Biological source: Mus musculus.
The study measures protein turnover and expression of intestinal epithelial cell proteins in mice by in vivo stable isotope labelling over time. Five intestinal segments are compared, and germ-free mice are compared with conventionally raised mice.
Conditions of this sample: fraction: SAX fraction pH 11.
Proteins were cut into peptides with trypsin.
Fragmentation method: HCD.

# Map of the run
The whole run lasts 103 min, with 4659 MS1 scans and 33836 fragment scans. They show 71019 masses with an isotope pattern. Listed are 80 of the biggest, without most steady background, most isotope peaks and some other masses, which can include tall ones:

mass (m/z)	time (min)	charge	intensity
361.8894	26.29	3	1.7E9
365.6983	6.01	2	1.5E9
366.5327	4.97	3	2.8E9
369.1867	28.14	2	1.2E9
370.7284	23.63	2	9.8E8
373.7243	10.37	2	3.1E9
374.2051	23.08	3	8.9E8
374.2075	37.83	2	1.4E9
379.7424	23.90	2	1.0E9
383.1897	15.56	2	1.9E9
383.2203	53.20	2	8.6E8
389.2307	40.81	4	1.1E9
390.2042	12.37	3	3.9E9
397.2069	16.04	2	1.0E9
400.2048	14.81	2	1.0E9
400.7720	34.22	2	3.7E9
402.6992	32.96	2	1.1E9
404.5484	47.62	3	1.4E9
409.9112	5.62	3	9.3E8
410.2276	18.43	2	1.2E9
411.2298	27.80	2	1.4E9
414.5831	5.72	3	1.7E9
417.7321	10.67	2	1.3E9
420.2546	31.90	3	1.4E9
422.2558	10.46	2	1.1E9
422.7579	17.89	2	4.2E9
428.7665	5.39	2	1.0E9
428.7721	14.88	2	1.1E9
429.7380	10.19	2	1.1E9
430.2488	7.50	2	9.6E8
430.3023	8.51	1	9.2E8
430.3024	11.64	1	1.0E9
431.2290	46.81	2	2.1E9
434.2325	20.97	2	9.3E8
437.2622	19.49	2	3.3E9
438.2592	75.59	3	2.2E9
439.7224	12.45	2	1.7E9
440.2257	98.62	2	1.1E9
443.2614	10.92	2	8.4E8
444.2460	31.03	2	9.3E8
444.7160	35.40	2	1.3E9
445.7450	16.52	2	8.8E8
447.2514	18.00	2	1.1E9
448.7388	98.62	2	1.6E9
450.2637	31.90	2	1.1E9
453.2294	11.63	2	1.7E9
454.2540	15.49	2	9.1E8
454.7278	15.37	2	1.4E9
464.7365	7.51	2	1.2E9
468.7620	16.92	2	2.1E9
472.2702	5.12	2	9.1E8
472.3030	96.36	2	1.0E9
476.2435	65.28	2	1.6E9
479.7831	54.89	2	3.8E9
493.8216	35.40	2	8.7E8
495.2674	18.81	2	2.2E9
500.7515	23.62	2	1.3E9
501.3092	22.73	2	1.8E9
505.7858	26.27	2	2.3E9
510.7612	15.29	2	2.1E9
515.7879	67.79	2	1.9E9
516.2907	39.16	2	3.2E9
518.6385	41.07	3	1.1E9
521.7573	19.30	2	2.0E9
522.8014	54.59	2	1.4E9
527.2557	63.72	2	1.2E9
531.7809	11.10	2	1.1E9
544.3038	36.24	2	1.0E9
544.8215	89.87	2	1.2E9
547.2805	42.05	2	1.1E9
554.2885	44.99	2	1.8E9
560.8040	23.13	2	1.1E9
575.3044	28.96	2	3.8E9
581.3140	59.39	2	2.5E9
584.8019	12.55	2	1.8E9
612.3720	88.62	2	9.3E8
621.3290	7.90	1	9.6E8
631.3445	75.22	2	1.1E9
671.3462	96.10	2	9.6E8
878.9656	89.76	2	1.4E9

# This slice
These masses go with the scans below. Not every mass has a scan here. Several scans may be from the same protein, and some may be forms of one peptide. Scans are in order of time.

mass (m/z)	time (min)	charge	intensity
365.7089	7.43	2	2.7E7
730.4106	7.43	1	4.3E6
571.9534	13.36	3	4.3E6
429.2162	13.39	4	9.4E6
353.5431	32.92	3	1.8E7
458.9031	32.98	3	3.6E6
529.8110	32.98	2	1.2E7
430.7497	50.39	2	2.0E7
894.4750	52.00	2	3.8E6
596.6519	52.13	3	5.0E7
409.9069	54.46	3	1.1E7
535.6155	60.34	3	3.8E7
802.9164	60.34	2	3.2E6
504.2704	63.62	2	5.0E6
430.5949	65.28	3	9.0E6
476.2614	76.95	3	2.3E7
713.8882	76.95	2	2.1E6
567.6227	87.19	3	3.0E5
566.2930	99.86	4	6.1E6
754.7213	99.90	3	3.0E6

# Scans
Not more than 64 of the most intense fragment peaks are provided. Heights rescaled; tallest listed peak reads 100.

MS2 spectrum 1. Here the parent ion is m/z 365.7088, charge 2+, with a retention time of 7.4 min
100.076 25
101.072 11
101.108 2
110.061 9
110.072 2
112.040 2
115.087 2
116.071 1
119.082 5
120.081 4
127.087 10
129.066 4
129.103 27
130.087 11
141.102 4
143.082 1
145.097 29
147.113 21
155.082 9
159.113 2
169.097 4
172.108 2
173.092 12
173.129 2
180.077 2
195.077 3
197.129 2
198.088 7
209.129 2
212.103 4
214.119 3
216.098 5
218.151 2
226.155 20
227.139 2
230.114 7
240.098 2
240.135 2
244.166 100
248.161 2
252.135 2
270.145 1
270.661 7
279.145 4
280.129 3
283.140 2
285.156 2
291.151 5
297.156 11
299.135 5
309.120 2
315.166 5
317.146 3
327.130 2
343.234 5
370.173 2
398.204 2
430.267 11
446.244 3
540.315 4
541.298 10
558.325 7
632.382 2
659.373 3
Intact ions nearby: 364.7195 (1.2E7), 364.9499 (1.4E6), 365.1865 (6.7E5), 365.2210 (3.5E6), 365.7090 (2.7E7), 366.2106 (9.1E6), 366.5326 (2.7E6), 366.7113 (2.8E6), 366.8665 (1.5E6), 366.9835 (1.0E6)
Peak identities: 101.072: Q immonium; 101.108: K immonium; 129.103: y1-18; 130.087: y1-17; 145.097: a2; 147.113: y1; 155.082: b2-18; 173.092: b2; 197.129: internal VP; 198.088: internal QS-18; 212.103: internal TQ-18; 216.098: internal QS; 226.155: y2-18; 227.139: y2-17; 230.114: internal TQ; 244.166: y2; 270.661: y5-18^2; 283.140: b3-18; 297.156: internal QSV-18; 299.135: internal TQS-18; 315.166: internal QSV; 317.146: internal TQS; 343.234: y3; 370.173: b4-18; 430.267: y4; 540.315: y5-18; 541.298: y5-17; 558.325: y5; 659.373: y6
Candidates:
1) ATQSVPK	confident

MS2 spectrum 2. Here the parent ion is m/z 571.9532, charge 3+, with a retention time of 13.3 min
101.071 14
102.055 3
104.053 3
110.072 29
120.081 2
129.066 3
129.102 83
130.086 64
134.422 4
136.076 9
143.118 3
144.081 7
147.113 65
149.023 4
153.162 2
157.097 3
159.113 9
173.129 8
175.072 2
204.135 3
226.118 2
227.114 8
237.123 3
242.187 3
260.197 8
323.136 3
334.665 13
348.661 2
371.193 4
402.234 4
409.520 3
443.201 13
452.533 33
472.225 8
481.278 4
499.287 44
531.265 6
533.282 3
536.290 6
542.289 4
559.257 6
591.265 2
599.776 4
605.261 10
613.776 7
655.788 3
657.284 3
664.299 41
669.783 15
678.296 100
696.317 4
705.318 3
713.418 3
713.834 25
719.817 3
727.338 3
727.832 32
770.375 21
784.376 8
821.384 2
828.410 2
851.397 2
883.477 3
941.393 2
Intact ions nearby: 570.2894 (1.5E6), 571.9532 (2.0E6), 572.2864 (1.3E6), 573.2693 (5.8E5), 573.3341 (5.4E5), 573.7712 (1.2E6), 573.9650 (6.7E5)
Peak identities: 102.055: E immonium; 104.053: M immonium; 110.072: H immonium; 129.102: y1-18; 130.086: y1-17; 147.113: y1; 227.114: b2-17; 242.187: y2-18; 260.197: y2; 348.661: b6^2; 472.225: b4; 531.265: a5; 559.257: b5; 605.261: b10-17^2; 613.776: b10^2; 669.783: b11-17^2; 678.296: b11^2; 696.317: b6; 727.338: y12-17^2; 727.832: b12^2; 784.376: b13^2; 941.393: b8
Candidates:
1) SRNNSHMNREEVIK	confident

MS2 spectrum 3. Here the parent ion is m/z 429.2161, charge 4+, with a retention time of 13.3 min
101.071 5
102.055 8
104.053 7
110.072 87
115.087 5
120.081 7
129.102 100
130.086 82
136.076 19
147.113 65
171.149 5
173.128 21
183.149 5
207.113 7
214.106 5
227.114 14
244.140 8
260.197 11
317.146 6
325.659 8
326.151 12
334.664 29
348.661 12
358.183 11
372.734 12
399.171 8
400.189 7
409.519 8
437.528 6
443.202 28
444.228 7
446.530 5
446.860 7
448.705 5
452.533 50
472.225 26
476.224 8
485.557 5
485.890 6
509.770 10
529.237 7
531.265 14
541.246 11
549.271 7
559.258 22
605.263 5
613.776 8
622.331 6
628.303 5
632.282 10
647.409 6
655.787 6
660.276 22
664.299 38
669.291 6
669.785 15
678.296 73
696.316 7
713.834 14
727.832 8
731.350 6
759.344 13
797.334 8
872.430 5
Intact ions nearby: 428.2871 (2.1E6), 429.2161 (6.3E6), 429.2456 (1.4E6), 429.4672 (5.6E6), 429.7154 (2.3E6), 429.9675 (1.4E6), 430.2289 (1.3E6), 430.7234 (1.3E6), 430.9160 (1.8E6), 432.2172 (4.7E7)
Same neutral mass as scan 2, in a different charge state and at about the same time. The peaks in common include that scan's b5, b6, b6^2, b10^2, b11^2, b12^2, y1 and y2.
Peak identities: 102.055: E immonium; 104.053: M immonium; 110.072: H immonium; 129.102: y1-18; 130.086: y1-17; 147.113: y1; 227.114: b2-17; 244.140: b2; 260.197: y2; 348.661: b6^2; 358.183: b3; 409.519: b10^3; 444.228: a4; 452.533: b11^3; 472.225: b4; 485.557: b12^3; 485.890: b12^3 13C; 509.770: y8^2; 529.237: internal NREE; 531.265: a5; 541.246: b5-18; 559.258: b5; 605.263: b10-17^2; 613.776: b10^2; 669.291: b11-18^2; 669.785: b11-17^2; 678.296: b11^2; 696.316: b6; 727.832: b12^2
Candidates:
1) SRNNSHMNREEVIK	confident

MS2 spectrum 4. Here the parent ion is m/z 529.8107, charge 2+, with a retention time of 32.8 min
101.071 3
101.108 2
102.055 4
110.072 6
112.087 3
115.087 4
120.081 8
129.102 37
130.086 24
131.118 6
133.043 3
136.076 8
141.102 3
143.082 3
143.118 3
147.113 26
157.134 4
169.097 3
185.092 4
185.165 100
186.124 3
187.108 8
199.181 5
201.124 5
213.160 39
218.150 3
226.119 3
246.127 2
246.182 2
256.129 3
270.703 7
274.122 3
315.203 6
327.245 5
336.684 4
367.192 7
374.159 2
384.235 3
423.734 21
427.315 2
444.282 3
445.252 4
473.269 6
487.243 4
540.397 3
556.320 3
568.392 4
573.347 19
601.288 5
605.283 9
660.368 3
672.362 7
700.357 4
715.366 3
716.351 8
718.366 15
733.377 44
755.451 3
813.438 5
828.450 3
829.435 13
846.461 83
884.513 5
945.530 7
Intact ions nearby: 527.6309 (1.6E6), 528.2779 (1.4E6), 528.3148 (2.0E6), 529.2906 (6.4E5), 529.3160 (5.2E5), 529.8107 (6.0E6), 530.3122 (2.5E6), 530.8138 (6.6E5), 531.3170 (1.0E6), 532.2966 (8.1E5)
Peak identities: 101.108: K immonium; 112.087: R-17 immonium; 129.102: y1-18; 130.086: y1-17; 133.043: C(cam) immonium; 147.113: y1; 185.165: a2; 213.160: b2; 246.127: internal LC[Carbamidomethyl]-28; 246.182: y2; 274.122: internal LC[Carbamidomethyl]; 367.192: y6^2; 374.159: internal C[Carbamidomethyl]GR; 423.734: y7^2; 473.269: y8^2; 487.243: internal LC[Carbamidomethyl]GR; 556.320: y5-17; 573.347: y5; 716.351: y6-17; 733.377: y6; 813.438: b7; 829.435: y7-17; 846.461: y7; 945.530: y8
Candidates:
1) LVLC[Carbamidomethyl]GRNVK	confident

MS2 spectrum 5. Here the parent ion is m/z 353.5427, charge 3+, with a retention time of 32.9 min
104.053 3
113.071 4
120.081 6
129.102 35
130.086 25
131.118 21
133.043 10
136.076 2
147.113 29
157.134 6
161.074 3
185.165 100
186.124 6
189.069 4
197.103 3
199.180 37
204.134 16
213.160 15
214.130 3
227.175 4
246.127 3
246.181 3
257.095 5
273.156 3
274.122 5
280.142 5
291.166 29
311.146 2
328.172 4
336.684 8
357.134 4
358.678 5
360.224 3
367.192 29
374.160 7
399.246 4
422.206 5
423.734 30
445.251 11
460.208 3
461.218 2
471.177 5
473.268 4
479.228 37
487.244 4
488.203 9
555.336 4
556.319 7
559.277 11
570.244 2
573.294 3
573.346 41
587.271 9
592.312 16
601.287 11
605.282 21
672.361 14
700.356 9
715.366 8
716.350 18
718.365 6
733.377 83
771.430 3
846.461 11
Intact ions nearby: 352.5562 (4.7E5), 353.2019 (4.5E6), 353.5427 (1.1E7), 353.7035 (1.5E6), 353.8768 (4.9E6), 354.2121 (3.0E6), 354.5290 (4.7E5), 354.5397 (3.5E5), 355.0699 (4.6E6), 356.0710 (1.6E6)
Same neutral mass as scan 4, at another charge and at about the same time. Recurring here: that scan's y1, y2, y5, y6, y6^2, y7, y7^2 and y8^2.
Peak identities: 129.102: y1-18; 130.086: y1-17; 133.043: C(cam) immonium; 147.113: y1; 185.165: a2; 213.160: b2; 214.130: internal GR; 246.127: internal LC[Carbamidomethyl]-28; 246.181: y2; 274.122: internal LC[Carbamidomethyl]; 328.172: internal GRN; 358.678: y6-17^2; 360.224: y3; 367.192: y6^2; 374.160: internal C[Carbamidomethyl]GR; 423.734: y7^2; 473.268: y8^2; 487.244: internal LC[Carbamidomethyl]GR; 488.203: internal C[Carbamidomethyl]GRN; 556.319: y5-17; 573.346: y5; 716.350: y6-17; 733.377: y6; 846.461: y7
Candidates:
1) LVLC[Carbamidomethyl]GRNVK	confident
Looks chimeric with: LLGMSGK (2+), giving 204.134: y2; 227.175: b2; 291.166: y3; 422.206: y4; 479.228: y5; 592.312: y6

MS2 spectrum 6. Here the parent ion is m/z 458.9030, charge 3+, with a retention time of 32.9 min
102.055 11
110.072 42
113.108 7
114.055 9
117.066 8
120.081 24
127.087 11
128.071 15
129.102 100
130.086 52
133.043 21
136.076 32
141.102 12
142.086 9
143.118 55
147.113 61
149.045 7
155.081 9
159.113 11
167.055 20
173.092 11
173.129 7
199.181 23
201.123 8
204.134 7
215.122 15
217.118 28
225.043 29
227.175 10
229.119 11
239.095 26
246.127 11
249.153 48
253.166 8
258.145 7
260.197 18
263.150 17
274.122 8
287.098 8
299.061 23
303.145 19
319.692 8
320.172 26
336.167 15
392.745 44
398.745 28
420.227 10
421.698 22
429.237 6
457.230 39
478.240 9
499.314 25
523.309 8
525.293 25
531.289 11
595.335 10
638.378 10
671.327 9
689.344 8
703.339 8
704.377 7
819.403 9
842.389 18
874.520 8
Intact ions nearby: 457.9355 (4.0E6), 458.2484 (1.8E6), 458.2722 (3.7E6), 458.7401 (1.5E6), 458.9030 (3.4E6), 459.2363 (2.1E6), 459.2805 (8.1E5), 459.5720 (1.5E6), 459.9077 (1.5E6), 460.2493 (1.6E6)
Peak identities: 110.072: H immonium; 129.102: y1-18; 130.086: y1-17; 133.043: C(cam) immonium; 136.076: Y immonium; 147.113: y1; 229.119: b3^2; 260.197: y2; 287.098: internal DGN; 303.145: b2-17; 320.172: b2; 336.167: b5^2; 420.227: y3; 421.698: b7^2; 429.237: a3; 457.230: b3; 478.240: b8^2; 671.327: b5; 704.377: y6; 819.403: y7; 842.389: b7
Candidates:
1) YRHVDGNLC[Carbamidomethyl]IK	confident

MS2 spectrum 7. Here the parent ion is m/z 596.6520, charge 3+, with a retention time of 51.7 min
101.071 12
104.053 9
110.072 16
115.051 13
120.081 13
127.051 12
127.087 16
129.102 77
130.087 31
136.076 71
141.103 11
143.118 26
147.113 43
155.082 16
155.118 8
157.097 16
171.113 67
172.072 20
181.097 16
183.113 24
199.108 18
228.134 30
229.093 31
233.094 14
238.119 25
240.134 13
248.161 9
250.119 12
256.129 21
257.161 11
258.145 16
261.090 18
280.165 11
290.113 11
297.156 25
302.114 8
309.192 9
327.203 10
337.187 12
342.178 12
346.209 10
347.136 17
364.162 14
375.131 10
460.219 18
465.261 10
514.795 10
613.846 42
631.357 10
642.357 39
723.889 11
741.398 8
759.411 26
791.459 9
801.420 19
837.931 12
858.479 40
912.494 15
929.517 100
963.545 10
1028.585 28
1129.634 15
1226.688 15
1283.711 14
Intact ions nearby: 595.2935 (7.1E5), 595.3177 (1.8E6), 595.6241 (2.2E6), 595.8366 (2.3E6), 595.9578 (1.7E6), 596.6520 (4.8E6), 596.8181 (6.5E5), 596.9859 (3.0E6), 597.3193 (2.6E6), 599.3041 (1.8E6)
Peak identities: 101.071: Q immonium; 115.051: internal GG; 127.087: internal GP-28; 129.102: y1-18; 130.087: y1-17; 136.076: Y immonium; 143.118: a2; 147.113: y1; 155.082: internal GP; 171.113: b2; 172.072: internal GN; 181.097: internal PT-18; 199.108: internal PT; 228.134: b3; 229.093: internal GGN; 238.119: internal GPT-18; 256.129: internal GPT; 257.161: y2-18; 258.145: y2-17; 342.178: b4; 346.209: y3; 465.261: y8^2; 514.795: y9^2; 613.846: y11^2; 631.357: y5; 642.357: y12^2; 723.889: y13^2; 741.398: y6-18; 759.411: y6; 837.931: y16^2; 858.479: y7; 912.494: y8-17; 929.517: y8; 1028.585: y9; 1129.634: y10; 1226.688: y11; 1283.711: y12
Candidates:
1) LGGNYGPTVAVQREAQK	confident

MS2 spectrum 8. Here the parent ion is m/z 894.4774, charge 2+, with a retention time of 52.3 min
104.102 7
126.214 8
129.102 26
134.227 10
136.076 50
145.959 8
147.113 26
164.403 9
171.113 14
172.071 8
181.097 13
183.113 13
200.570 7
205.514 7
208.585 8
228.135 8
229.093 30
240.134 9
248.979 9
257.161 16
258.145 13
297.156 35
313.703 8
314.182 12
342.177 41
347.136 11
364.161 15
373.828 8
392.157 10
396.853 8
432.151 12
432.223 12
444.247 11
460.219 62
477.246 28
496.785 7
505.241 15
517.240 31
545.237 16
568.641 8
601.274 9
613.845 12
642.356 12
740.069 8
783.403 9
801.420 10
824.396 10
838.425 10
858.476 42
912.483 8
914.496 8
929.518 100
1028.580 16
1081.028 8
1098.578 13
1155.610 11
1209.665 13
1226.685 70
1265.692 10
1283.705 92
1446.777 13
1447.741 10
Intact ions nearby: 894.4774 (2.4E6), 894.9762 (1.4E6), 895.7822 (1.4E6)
The same neutral mass as scan 7, at another charge. Shared peaks include that scan's y1, y7, y8, y9, y11, y11^2, y12 and y12^2.
Peak identities: 129.102: y1-18; 136.076: Y immonium; 147.113: y1; 171.113: b2; 172.071: internal GN; 228.135: b3; 229.093: internal GGN; 257.161: y2-18; 258.145: y2-17; 314.182: a4; 342.177: b4; 392.157: internal GGNY; 477.246: a5; 505.241: b5; 545.237: b6-17; 613.845: y11^2; 642.356: y12^2; 858.476: y7; 912.483: y8-17; 929.518: y8; 1028.580: y9; 1209.665: y11-17; 1226.685: y11; 1265.692: y12-18; 1283.705: y12; 1446.777: y13
Candidates:
1) LGGNYGPTVAVQREAQK	confident

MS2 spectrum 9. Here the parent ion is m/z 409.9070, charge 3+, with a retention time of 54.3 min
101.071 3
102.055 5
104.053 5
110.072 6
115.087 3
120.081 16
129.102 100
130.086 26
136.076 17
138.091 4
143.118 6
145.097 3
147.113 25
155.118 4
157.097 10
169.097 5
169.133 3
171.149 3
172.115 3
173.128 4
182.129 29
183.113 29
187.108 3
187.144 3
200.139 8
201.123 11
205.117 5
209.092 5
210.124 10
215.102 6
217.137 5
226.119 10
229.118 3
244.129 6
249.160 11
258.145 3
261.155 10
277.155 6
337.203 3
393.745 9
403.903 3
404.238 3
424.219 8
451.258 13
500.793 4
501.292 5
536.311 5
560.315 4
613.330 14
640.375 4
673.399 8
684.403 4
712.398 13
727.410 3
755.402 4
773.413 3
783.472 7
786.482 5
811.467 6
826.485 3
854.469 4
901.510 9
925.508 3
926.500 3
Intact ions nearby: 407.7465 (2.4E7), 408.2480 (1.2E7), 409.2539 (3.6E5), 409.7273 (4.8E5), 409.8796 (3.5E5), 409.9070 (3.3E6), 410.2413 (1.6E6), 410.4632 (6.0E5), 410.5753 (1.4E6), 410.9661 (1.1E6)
Peak identities: 101.071: a1; 102.055: E immonium; 129.102: y1-18; 130.086: y1-17; 147.113: y1; 200.139: a2; 210.124: b2-18; 258.145: y2-18; 337.203: y6^2; 393.745: y7^2; 403.903: precursor-18^3; 404.238: precursor-18^3 13C; 424.219: b4-18; 451.258: y8^2; 500.793: y9^2; 560.315: y5; 673.399: y6; 786.482: y7; 901.510: y8
Candidates:
1) QVVDLIRAGEK	confident

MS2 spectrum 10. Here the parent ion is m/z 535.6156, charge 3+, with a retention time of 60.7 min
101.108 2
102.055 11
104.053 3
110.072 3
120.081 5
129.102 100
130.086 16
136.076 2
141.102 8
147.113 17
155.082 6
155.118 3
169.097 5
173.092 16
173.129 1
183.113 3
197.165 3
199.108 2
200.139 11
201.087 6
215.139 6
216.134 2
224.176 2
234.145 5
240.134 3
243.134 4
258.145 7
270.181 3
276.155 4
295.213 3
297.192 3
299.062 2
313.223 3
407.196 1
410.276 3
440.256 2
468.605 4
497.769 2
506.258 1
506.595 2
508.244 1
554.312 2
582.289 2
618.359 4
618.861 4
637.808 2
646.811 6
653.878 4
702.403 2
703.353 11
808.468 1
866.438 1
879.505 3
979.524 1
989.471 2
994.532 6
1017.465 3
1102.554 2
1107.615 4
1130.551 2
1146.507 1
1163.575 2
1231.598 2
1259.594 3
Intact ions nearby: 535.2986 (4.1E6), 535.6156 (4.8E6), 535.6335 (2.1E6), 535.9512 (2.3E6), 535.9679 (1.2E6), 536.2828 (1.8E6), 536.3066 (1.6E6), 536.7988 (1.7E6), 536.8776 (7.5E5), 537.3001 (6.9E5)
Peak identities: 101.108: K immonium; 102.055: E immonium; 104.053: M immonium; 129.102: y1-18; 130.086: y1-17; 147.113: y1; 183.113: b2-17; 200.139: b2; 258.145: y2-18; 276.155: y2; 295.213: b3-18; 313.223: b3; 407.196: y3; 508.244: y4; 582.289: y9^2; 637.808: y10-18^2; 646.811: y10^2; 703.353: y11^2; 1163.575: y9
Candidates:
1) AKLEEQLRETMEK	confident
Looks chimeric with: AEPAKIDAFRASLSK (3+), giving 201.087: b2; 234.145: y2; 808.468: y7; 879.505: y8; 994.532: y9; 1107.615: y10

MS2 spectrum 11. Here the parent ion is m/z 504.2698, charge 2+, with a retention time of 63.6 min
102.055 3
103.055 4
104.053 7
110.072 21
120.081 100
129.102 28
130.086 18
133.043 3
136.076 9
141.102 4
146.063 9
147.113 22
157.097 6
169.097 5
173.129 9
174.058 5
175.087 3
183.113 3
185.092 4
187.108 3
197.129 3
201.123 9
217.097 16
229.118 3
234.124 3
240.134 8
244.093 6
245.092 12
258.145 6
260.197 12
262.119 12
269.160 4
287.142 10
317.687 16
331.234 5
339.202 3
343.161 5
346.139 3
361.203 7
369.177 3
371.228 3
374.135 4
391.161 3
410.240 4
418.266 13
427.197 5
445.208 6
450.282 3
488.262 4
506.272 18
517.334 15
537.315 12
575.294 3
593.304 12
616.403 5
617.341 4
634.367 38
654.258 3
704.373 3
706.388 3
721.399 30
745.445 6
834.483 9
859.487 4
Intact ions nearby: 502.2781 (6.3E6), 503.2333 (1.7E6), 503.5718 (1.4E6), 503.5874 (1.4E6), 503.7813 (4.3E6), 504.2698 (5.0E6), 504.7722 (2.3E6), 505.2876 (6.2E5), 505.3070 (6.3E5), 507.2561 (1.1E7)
Peak identities: 104.053: M immonium; 120.081: F immonium; 129.102: y1-18; 130.086: y1-17; 146.063: a1; 147.113: y1; 157.097: internal SP-28; 173.129: internal IS-28; 174.058: b1; 183.113: internal IS-18; 185.092: internal SP; 201.123: internal IS; 269.160: y4^2; 287.142: b2; 317.687: y5^2; 361.203: y6^2; 450.282: y3; 488.262: internal PSFR; 537.315: y4; 617.341: y5-17; 634.367: y5; 704.373: y6-17; 721.399: y6; 834.483: y7
Candidates:
1) [Acetyl]-MISPSFRK	confident
Looks chimeric with: FNEVVSALK (2+), giving 260.197: y2; 262.119: b2; 331.234: y3; 391.161: b3; 418.266: y4; 517.334: y5; 616.403: y6; 745.445: y7; 859.487: y8

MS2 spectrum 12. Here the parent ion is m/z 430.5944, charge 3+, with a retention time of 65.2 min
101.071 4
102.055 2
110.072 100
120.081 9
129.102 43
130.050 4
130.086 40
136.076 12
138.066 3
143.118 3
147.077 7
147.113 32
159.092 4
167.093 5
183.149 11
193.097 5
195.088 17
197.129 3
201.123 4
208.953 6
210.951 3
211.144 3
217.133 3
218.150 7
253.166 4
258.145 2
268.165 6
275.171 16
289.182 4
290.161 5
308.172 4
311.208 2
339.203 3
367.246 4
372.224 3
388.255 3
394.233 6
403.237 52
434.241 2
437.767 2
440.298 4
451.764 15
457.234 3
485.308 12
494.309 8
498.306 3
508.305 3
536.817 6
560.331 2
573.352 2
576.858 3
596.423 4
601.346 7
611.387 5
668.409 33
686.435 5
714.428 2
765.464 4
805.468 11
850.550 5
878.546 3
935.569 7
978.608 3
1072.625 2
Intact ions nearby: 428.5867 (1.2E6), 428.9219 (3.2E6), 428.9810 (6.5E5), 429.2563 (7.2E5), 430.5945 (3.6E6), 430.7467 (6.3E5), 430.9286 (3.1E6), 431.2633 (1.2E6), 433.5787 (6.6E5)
Peak identities: 110.072: H immonium; 129.102: y1-18; 130.086: y1-17; 147.113: y1; 167.093: a2; 183.149: internal PI-28; 195.088: b2; 201.123: y2-17; 211.144: internal PI; 218.150: y2; 258.145: y3-17; 268.165: internal PIG; 275.171: y3; 289.182: b5^2; 290.161: b3-18; 308.172: b3; 339.203: internal PIGA; 388.255: y4; 394.233: b7-18^2; 403.237: b7^2; 440.298: internal GLLR; 451.764: b8^2; 485.308: y5; 498.306: internal LRLD; 508.305: b9^2; 536.817: b10^2; 560.331: b5-17; 576.858: y11^2; 805.468: b7; 1072.625: b10
Candidates:
1) HGLLRLDPIGAK	confident

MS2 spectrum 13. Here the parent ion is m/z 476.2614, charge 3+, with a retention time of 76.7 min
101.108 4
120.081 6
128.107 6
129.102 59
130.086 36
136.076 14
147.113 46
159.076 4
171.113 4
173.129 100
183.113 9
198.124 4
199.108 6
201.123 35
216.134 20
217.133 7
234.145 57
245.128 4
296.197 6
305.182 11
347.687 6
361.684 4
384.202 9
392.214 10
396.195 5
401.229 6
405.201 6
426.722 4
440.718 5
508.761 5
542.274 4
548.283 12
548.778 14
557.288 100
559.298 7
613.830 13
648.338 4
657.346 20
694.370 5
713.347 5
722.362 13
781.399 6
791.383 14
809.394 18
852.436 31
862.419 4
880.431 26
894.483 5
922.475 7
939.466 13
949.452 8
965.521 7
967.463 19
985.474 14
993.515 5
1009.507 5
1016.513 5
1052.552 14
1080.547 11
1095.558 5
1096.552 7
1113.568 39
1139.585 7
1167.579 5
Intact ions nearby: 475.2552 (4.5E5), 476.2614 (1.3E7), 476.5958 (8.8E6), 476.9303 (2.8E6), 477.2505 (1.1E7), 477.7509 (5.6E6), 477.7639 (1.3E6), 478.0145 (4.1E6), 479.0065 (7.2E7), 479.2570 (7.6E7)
Peak identities: 101.108: K immonium; 120.081: F immonium; 129.102: y1-18; 130.086: y1-17; 136.076: Y immonium; 147.113: y1; 159.076: internal SA; 173.129: a2; 183.113: b2-18; 201.123: b2; 216.134: y2-18; 217.133: internal PF-28; 234.145: y2; 245.128: internal PF; 296.197: b3-18; 305.182: y3; 392.214: y4; 401.229: internal PFR; 508.761: y9^2; 548.283: y10-18^2; 548.778: y10-17^2; 557.288: y10^2; 559.298: internal PFRSA; 613.830: y11^2; 648.338: y12-18^2; 657.346: y12^2; 713.347: y7; 722.362: internal PFRSAY; 1016.513: y9; 1095.558: y10-18; 1096.552: y10-17; 1113.568: y10
Candidates:
1) ISIPFRSAYSASK	confident

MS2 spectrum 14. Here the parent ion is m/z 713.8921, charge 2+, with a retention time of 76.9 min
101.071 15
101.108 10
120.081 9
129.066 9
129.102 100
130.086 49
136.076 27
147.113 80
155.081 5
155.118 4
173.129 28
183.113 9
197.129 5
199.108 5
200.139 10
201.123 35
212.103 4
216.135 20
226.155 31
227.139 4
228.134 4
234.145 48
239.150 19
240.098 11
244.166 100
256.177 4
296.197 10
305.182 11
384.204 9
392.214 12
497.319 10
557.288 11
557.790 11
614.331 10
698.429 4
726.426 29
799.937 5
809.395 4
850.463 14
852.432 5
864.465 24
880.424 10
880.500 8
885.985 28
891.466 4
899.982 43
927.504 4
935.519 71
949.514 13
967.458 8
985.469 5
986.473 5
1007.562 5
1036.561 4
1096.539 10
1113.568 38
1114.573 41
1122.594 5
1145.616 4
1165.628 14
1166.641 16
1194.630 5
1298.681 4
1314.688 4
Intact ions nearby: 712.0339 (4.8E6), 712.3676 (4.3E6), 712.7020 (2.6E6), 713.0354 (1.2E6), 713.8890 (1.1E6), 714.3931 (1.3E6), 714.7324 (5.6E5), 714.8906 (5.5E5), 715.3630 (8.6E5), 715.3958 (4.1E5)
The same neutral mass as scan 13, in a different charge state and at about the same time. The peaks in common include that scan's b2, y1, y2, y3, y4, y10 and y10^2.
Peak identities: 101.108: K immonium; 120.081: F immonium; 129.102: y1-18; 130.086: y1-17; 136.076: Y immonium; 147.113: y1; 173.129: a2; 183.113: b2-18; 201.123: b2; 216.135: y2-18; 234.145: y2; 296.197: b3-18; 305.182: y3; 392.214: y4; 557.288: y10^2; 557.790: y10^2 13C; 1096.539: y10-17; 1113.568: y10; 1114.573: y10 13C; 1122.594: b10
Candidates:
1) ISIPFRSAYSASK	probable

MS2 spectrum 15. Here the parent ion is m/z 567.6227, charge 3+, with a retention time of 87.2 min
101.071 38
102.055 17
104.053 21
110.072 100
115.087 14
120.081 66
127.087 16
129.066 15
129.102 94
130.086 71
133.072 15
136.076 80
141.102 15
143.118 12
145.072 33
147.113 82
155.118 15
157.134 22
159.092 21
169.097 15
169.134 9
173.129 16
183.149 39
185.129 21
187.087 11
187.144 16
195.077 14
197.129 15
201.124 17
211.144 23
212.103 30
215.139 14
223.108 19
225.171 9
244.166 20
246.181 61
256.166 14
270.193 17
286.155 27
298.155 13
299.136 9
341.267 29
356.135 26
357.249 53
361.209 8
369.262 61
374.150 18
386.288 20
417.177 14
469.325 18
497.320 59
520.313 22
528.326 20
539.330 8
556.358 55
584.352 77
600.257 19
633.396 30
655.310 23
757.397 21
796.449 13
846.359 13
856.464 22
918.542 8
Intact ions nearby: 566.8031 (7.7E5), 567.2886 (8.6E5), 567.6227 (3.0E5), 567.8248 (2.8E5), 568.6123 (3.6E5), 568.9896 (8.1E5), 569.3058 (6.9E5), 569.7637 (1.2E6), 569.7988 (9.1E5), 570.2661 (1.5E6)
Peak identities: no ion series assigned
Candidates: unassigned

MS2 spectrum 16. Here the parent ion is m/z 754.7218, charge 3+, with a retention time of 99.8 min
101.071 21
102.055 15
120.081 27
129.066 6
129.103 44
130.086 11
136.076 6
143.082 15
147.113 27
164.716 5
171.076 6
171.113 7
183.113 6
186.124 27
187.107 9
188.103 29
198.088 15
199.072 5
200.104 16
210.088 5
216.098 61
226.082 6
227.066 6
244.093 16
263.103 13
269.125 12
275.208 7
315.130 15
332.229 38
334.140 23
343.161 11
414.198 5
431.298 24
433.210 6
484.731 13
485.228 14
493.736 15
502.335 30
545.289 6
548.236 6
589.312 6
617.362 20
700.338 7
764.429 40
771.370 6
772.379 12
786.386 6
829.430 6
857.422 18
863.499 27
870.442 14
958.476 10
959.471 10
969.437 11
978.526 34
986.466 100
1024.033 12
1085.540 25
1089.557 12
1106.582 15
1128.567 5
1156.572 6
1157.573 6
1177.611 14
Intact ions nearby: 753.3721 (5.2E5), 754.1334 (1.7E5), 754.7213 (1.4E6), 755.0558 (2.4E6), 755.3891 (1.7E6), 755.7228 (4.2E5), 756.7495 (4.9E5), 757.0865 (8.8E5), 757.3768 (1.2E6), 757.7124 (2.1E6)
Peak identities: 101.071: Q immonium; 102.055: E immonium; 120.081: F immonium; 129.103: y1-18; 130.086: y1-17; 143.082: internal AA; 147.113: y1; 171.113: internal VA; 186.124: internal GK; 188.103: a2; 198.088: b2-18; 199.072: b2-17; 200.104: internal AQ; 216.098: b2; 244.093: internal QD; 263.103: internal FD; 269.125: b3-18; 275.208: y2; 315.130: internal AQD; 332.229: y3; 334.140: internal FDA; 343.161: internal QDV; 414.198: internal VAQD; 431.298: y4; 433.210: internal VFDA; 484.731: b10-18^2; 485.228: b10-17^2; 493.736: b10^2; 502.335: y5; 589.312: y11^2; 617.362: y6; 700.338: b14^2; 764.429: y7; 786.386: b8; 829.430: a9; 857.422: b9; 863.499: y8; 958.476: a10; 959.471: a10 13C; 969.437: b10-17; 978.526: y9; 986.466: b10; 1024.033: y20^2; 1085.540: b11; 1089.557: y10-17; 1106.582: y10; 1156.572: b12; 1157.573: b12 13C; 1177.611: y11
Candidates:
1) NTAQGRSAAEVAQDVFDAVGKK	confident

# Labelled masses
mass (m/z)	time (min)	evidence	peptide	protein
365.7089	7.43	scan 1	ATQSVPK	Grpel1
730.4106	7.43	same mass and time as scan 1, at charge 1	ATQSVPK	Grpel1
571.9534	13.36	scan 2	SRNNSHMNREEVIK	Thumpd1
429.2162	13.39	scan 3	SRNNSHMNREEVIK	Thumpd1
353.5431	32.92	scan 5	LVLC[Carbamidomethyl]GRNVK	Dhrs7b
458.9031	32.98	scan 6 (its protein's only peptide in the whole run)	YRHVDGNLC[Carbamidomethyl]IK	Srp9 (rests on one peptide)
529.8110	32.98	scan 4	LVLC[Carbamidomethyl]GRNVK	Dhrs7b
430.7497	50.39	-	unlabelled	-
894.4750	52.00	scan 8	LGGNYGPTVAVQREAQK	Bcat2
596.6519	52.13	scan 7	LGGNYGPTVAVQREAQK	Bcat2
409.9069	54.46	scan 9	QVVDLIRAGEK	Snx27
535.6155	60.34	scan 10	AKLEEQLRETMEK	Grpel1
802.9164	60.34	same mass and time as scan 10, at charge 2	AKLEEQLRETMEK	Grpel1
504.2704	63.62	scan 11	[Acetyl]-MISPSFRK	Dhrs7b
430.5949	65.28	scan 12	HGLLRLDPIGAK	Grpel1
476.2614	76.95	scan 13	ISIPFRSAYSASK	Dhrs7b
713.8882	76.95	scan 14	ISIPFRSAYSASK	Dhrs7b
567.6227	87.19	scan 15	unlabelled	-
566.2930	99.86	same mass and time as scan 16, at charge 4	NTAQGRSAAEVAQDVFDAVGKK	Dhrs7b
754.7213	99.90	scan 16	NTAQGRSAAEVAQDVFDAVGKK	Dhrs7b

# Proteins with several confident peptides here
- Scans 1, 10 and 12: 3 peptides of GrpE protein homolog 1, mitochondrial (Grpel1, Q99LP6). These scans cover residues 65-77, 121-127 and 158-169 of its 217 residues.
- Scans 4, 5, 11, 13, 14 and 16: 4 peptides of Dehydrogenase/reductase SDR family member 7B (Dhrs7b, Q99J47). These scans cover residues 1-8, 79-87, 197-209 and 260-281 of its 323 residues.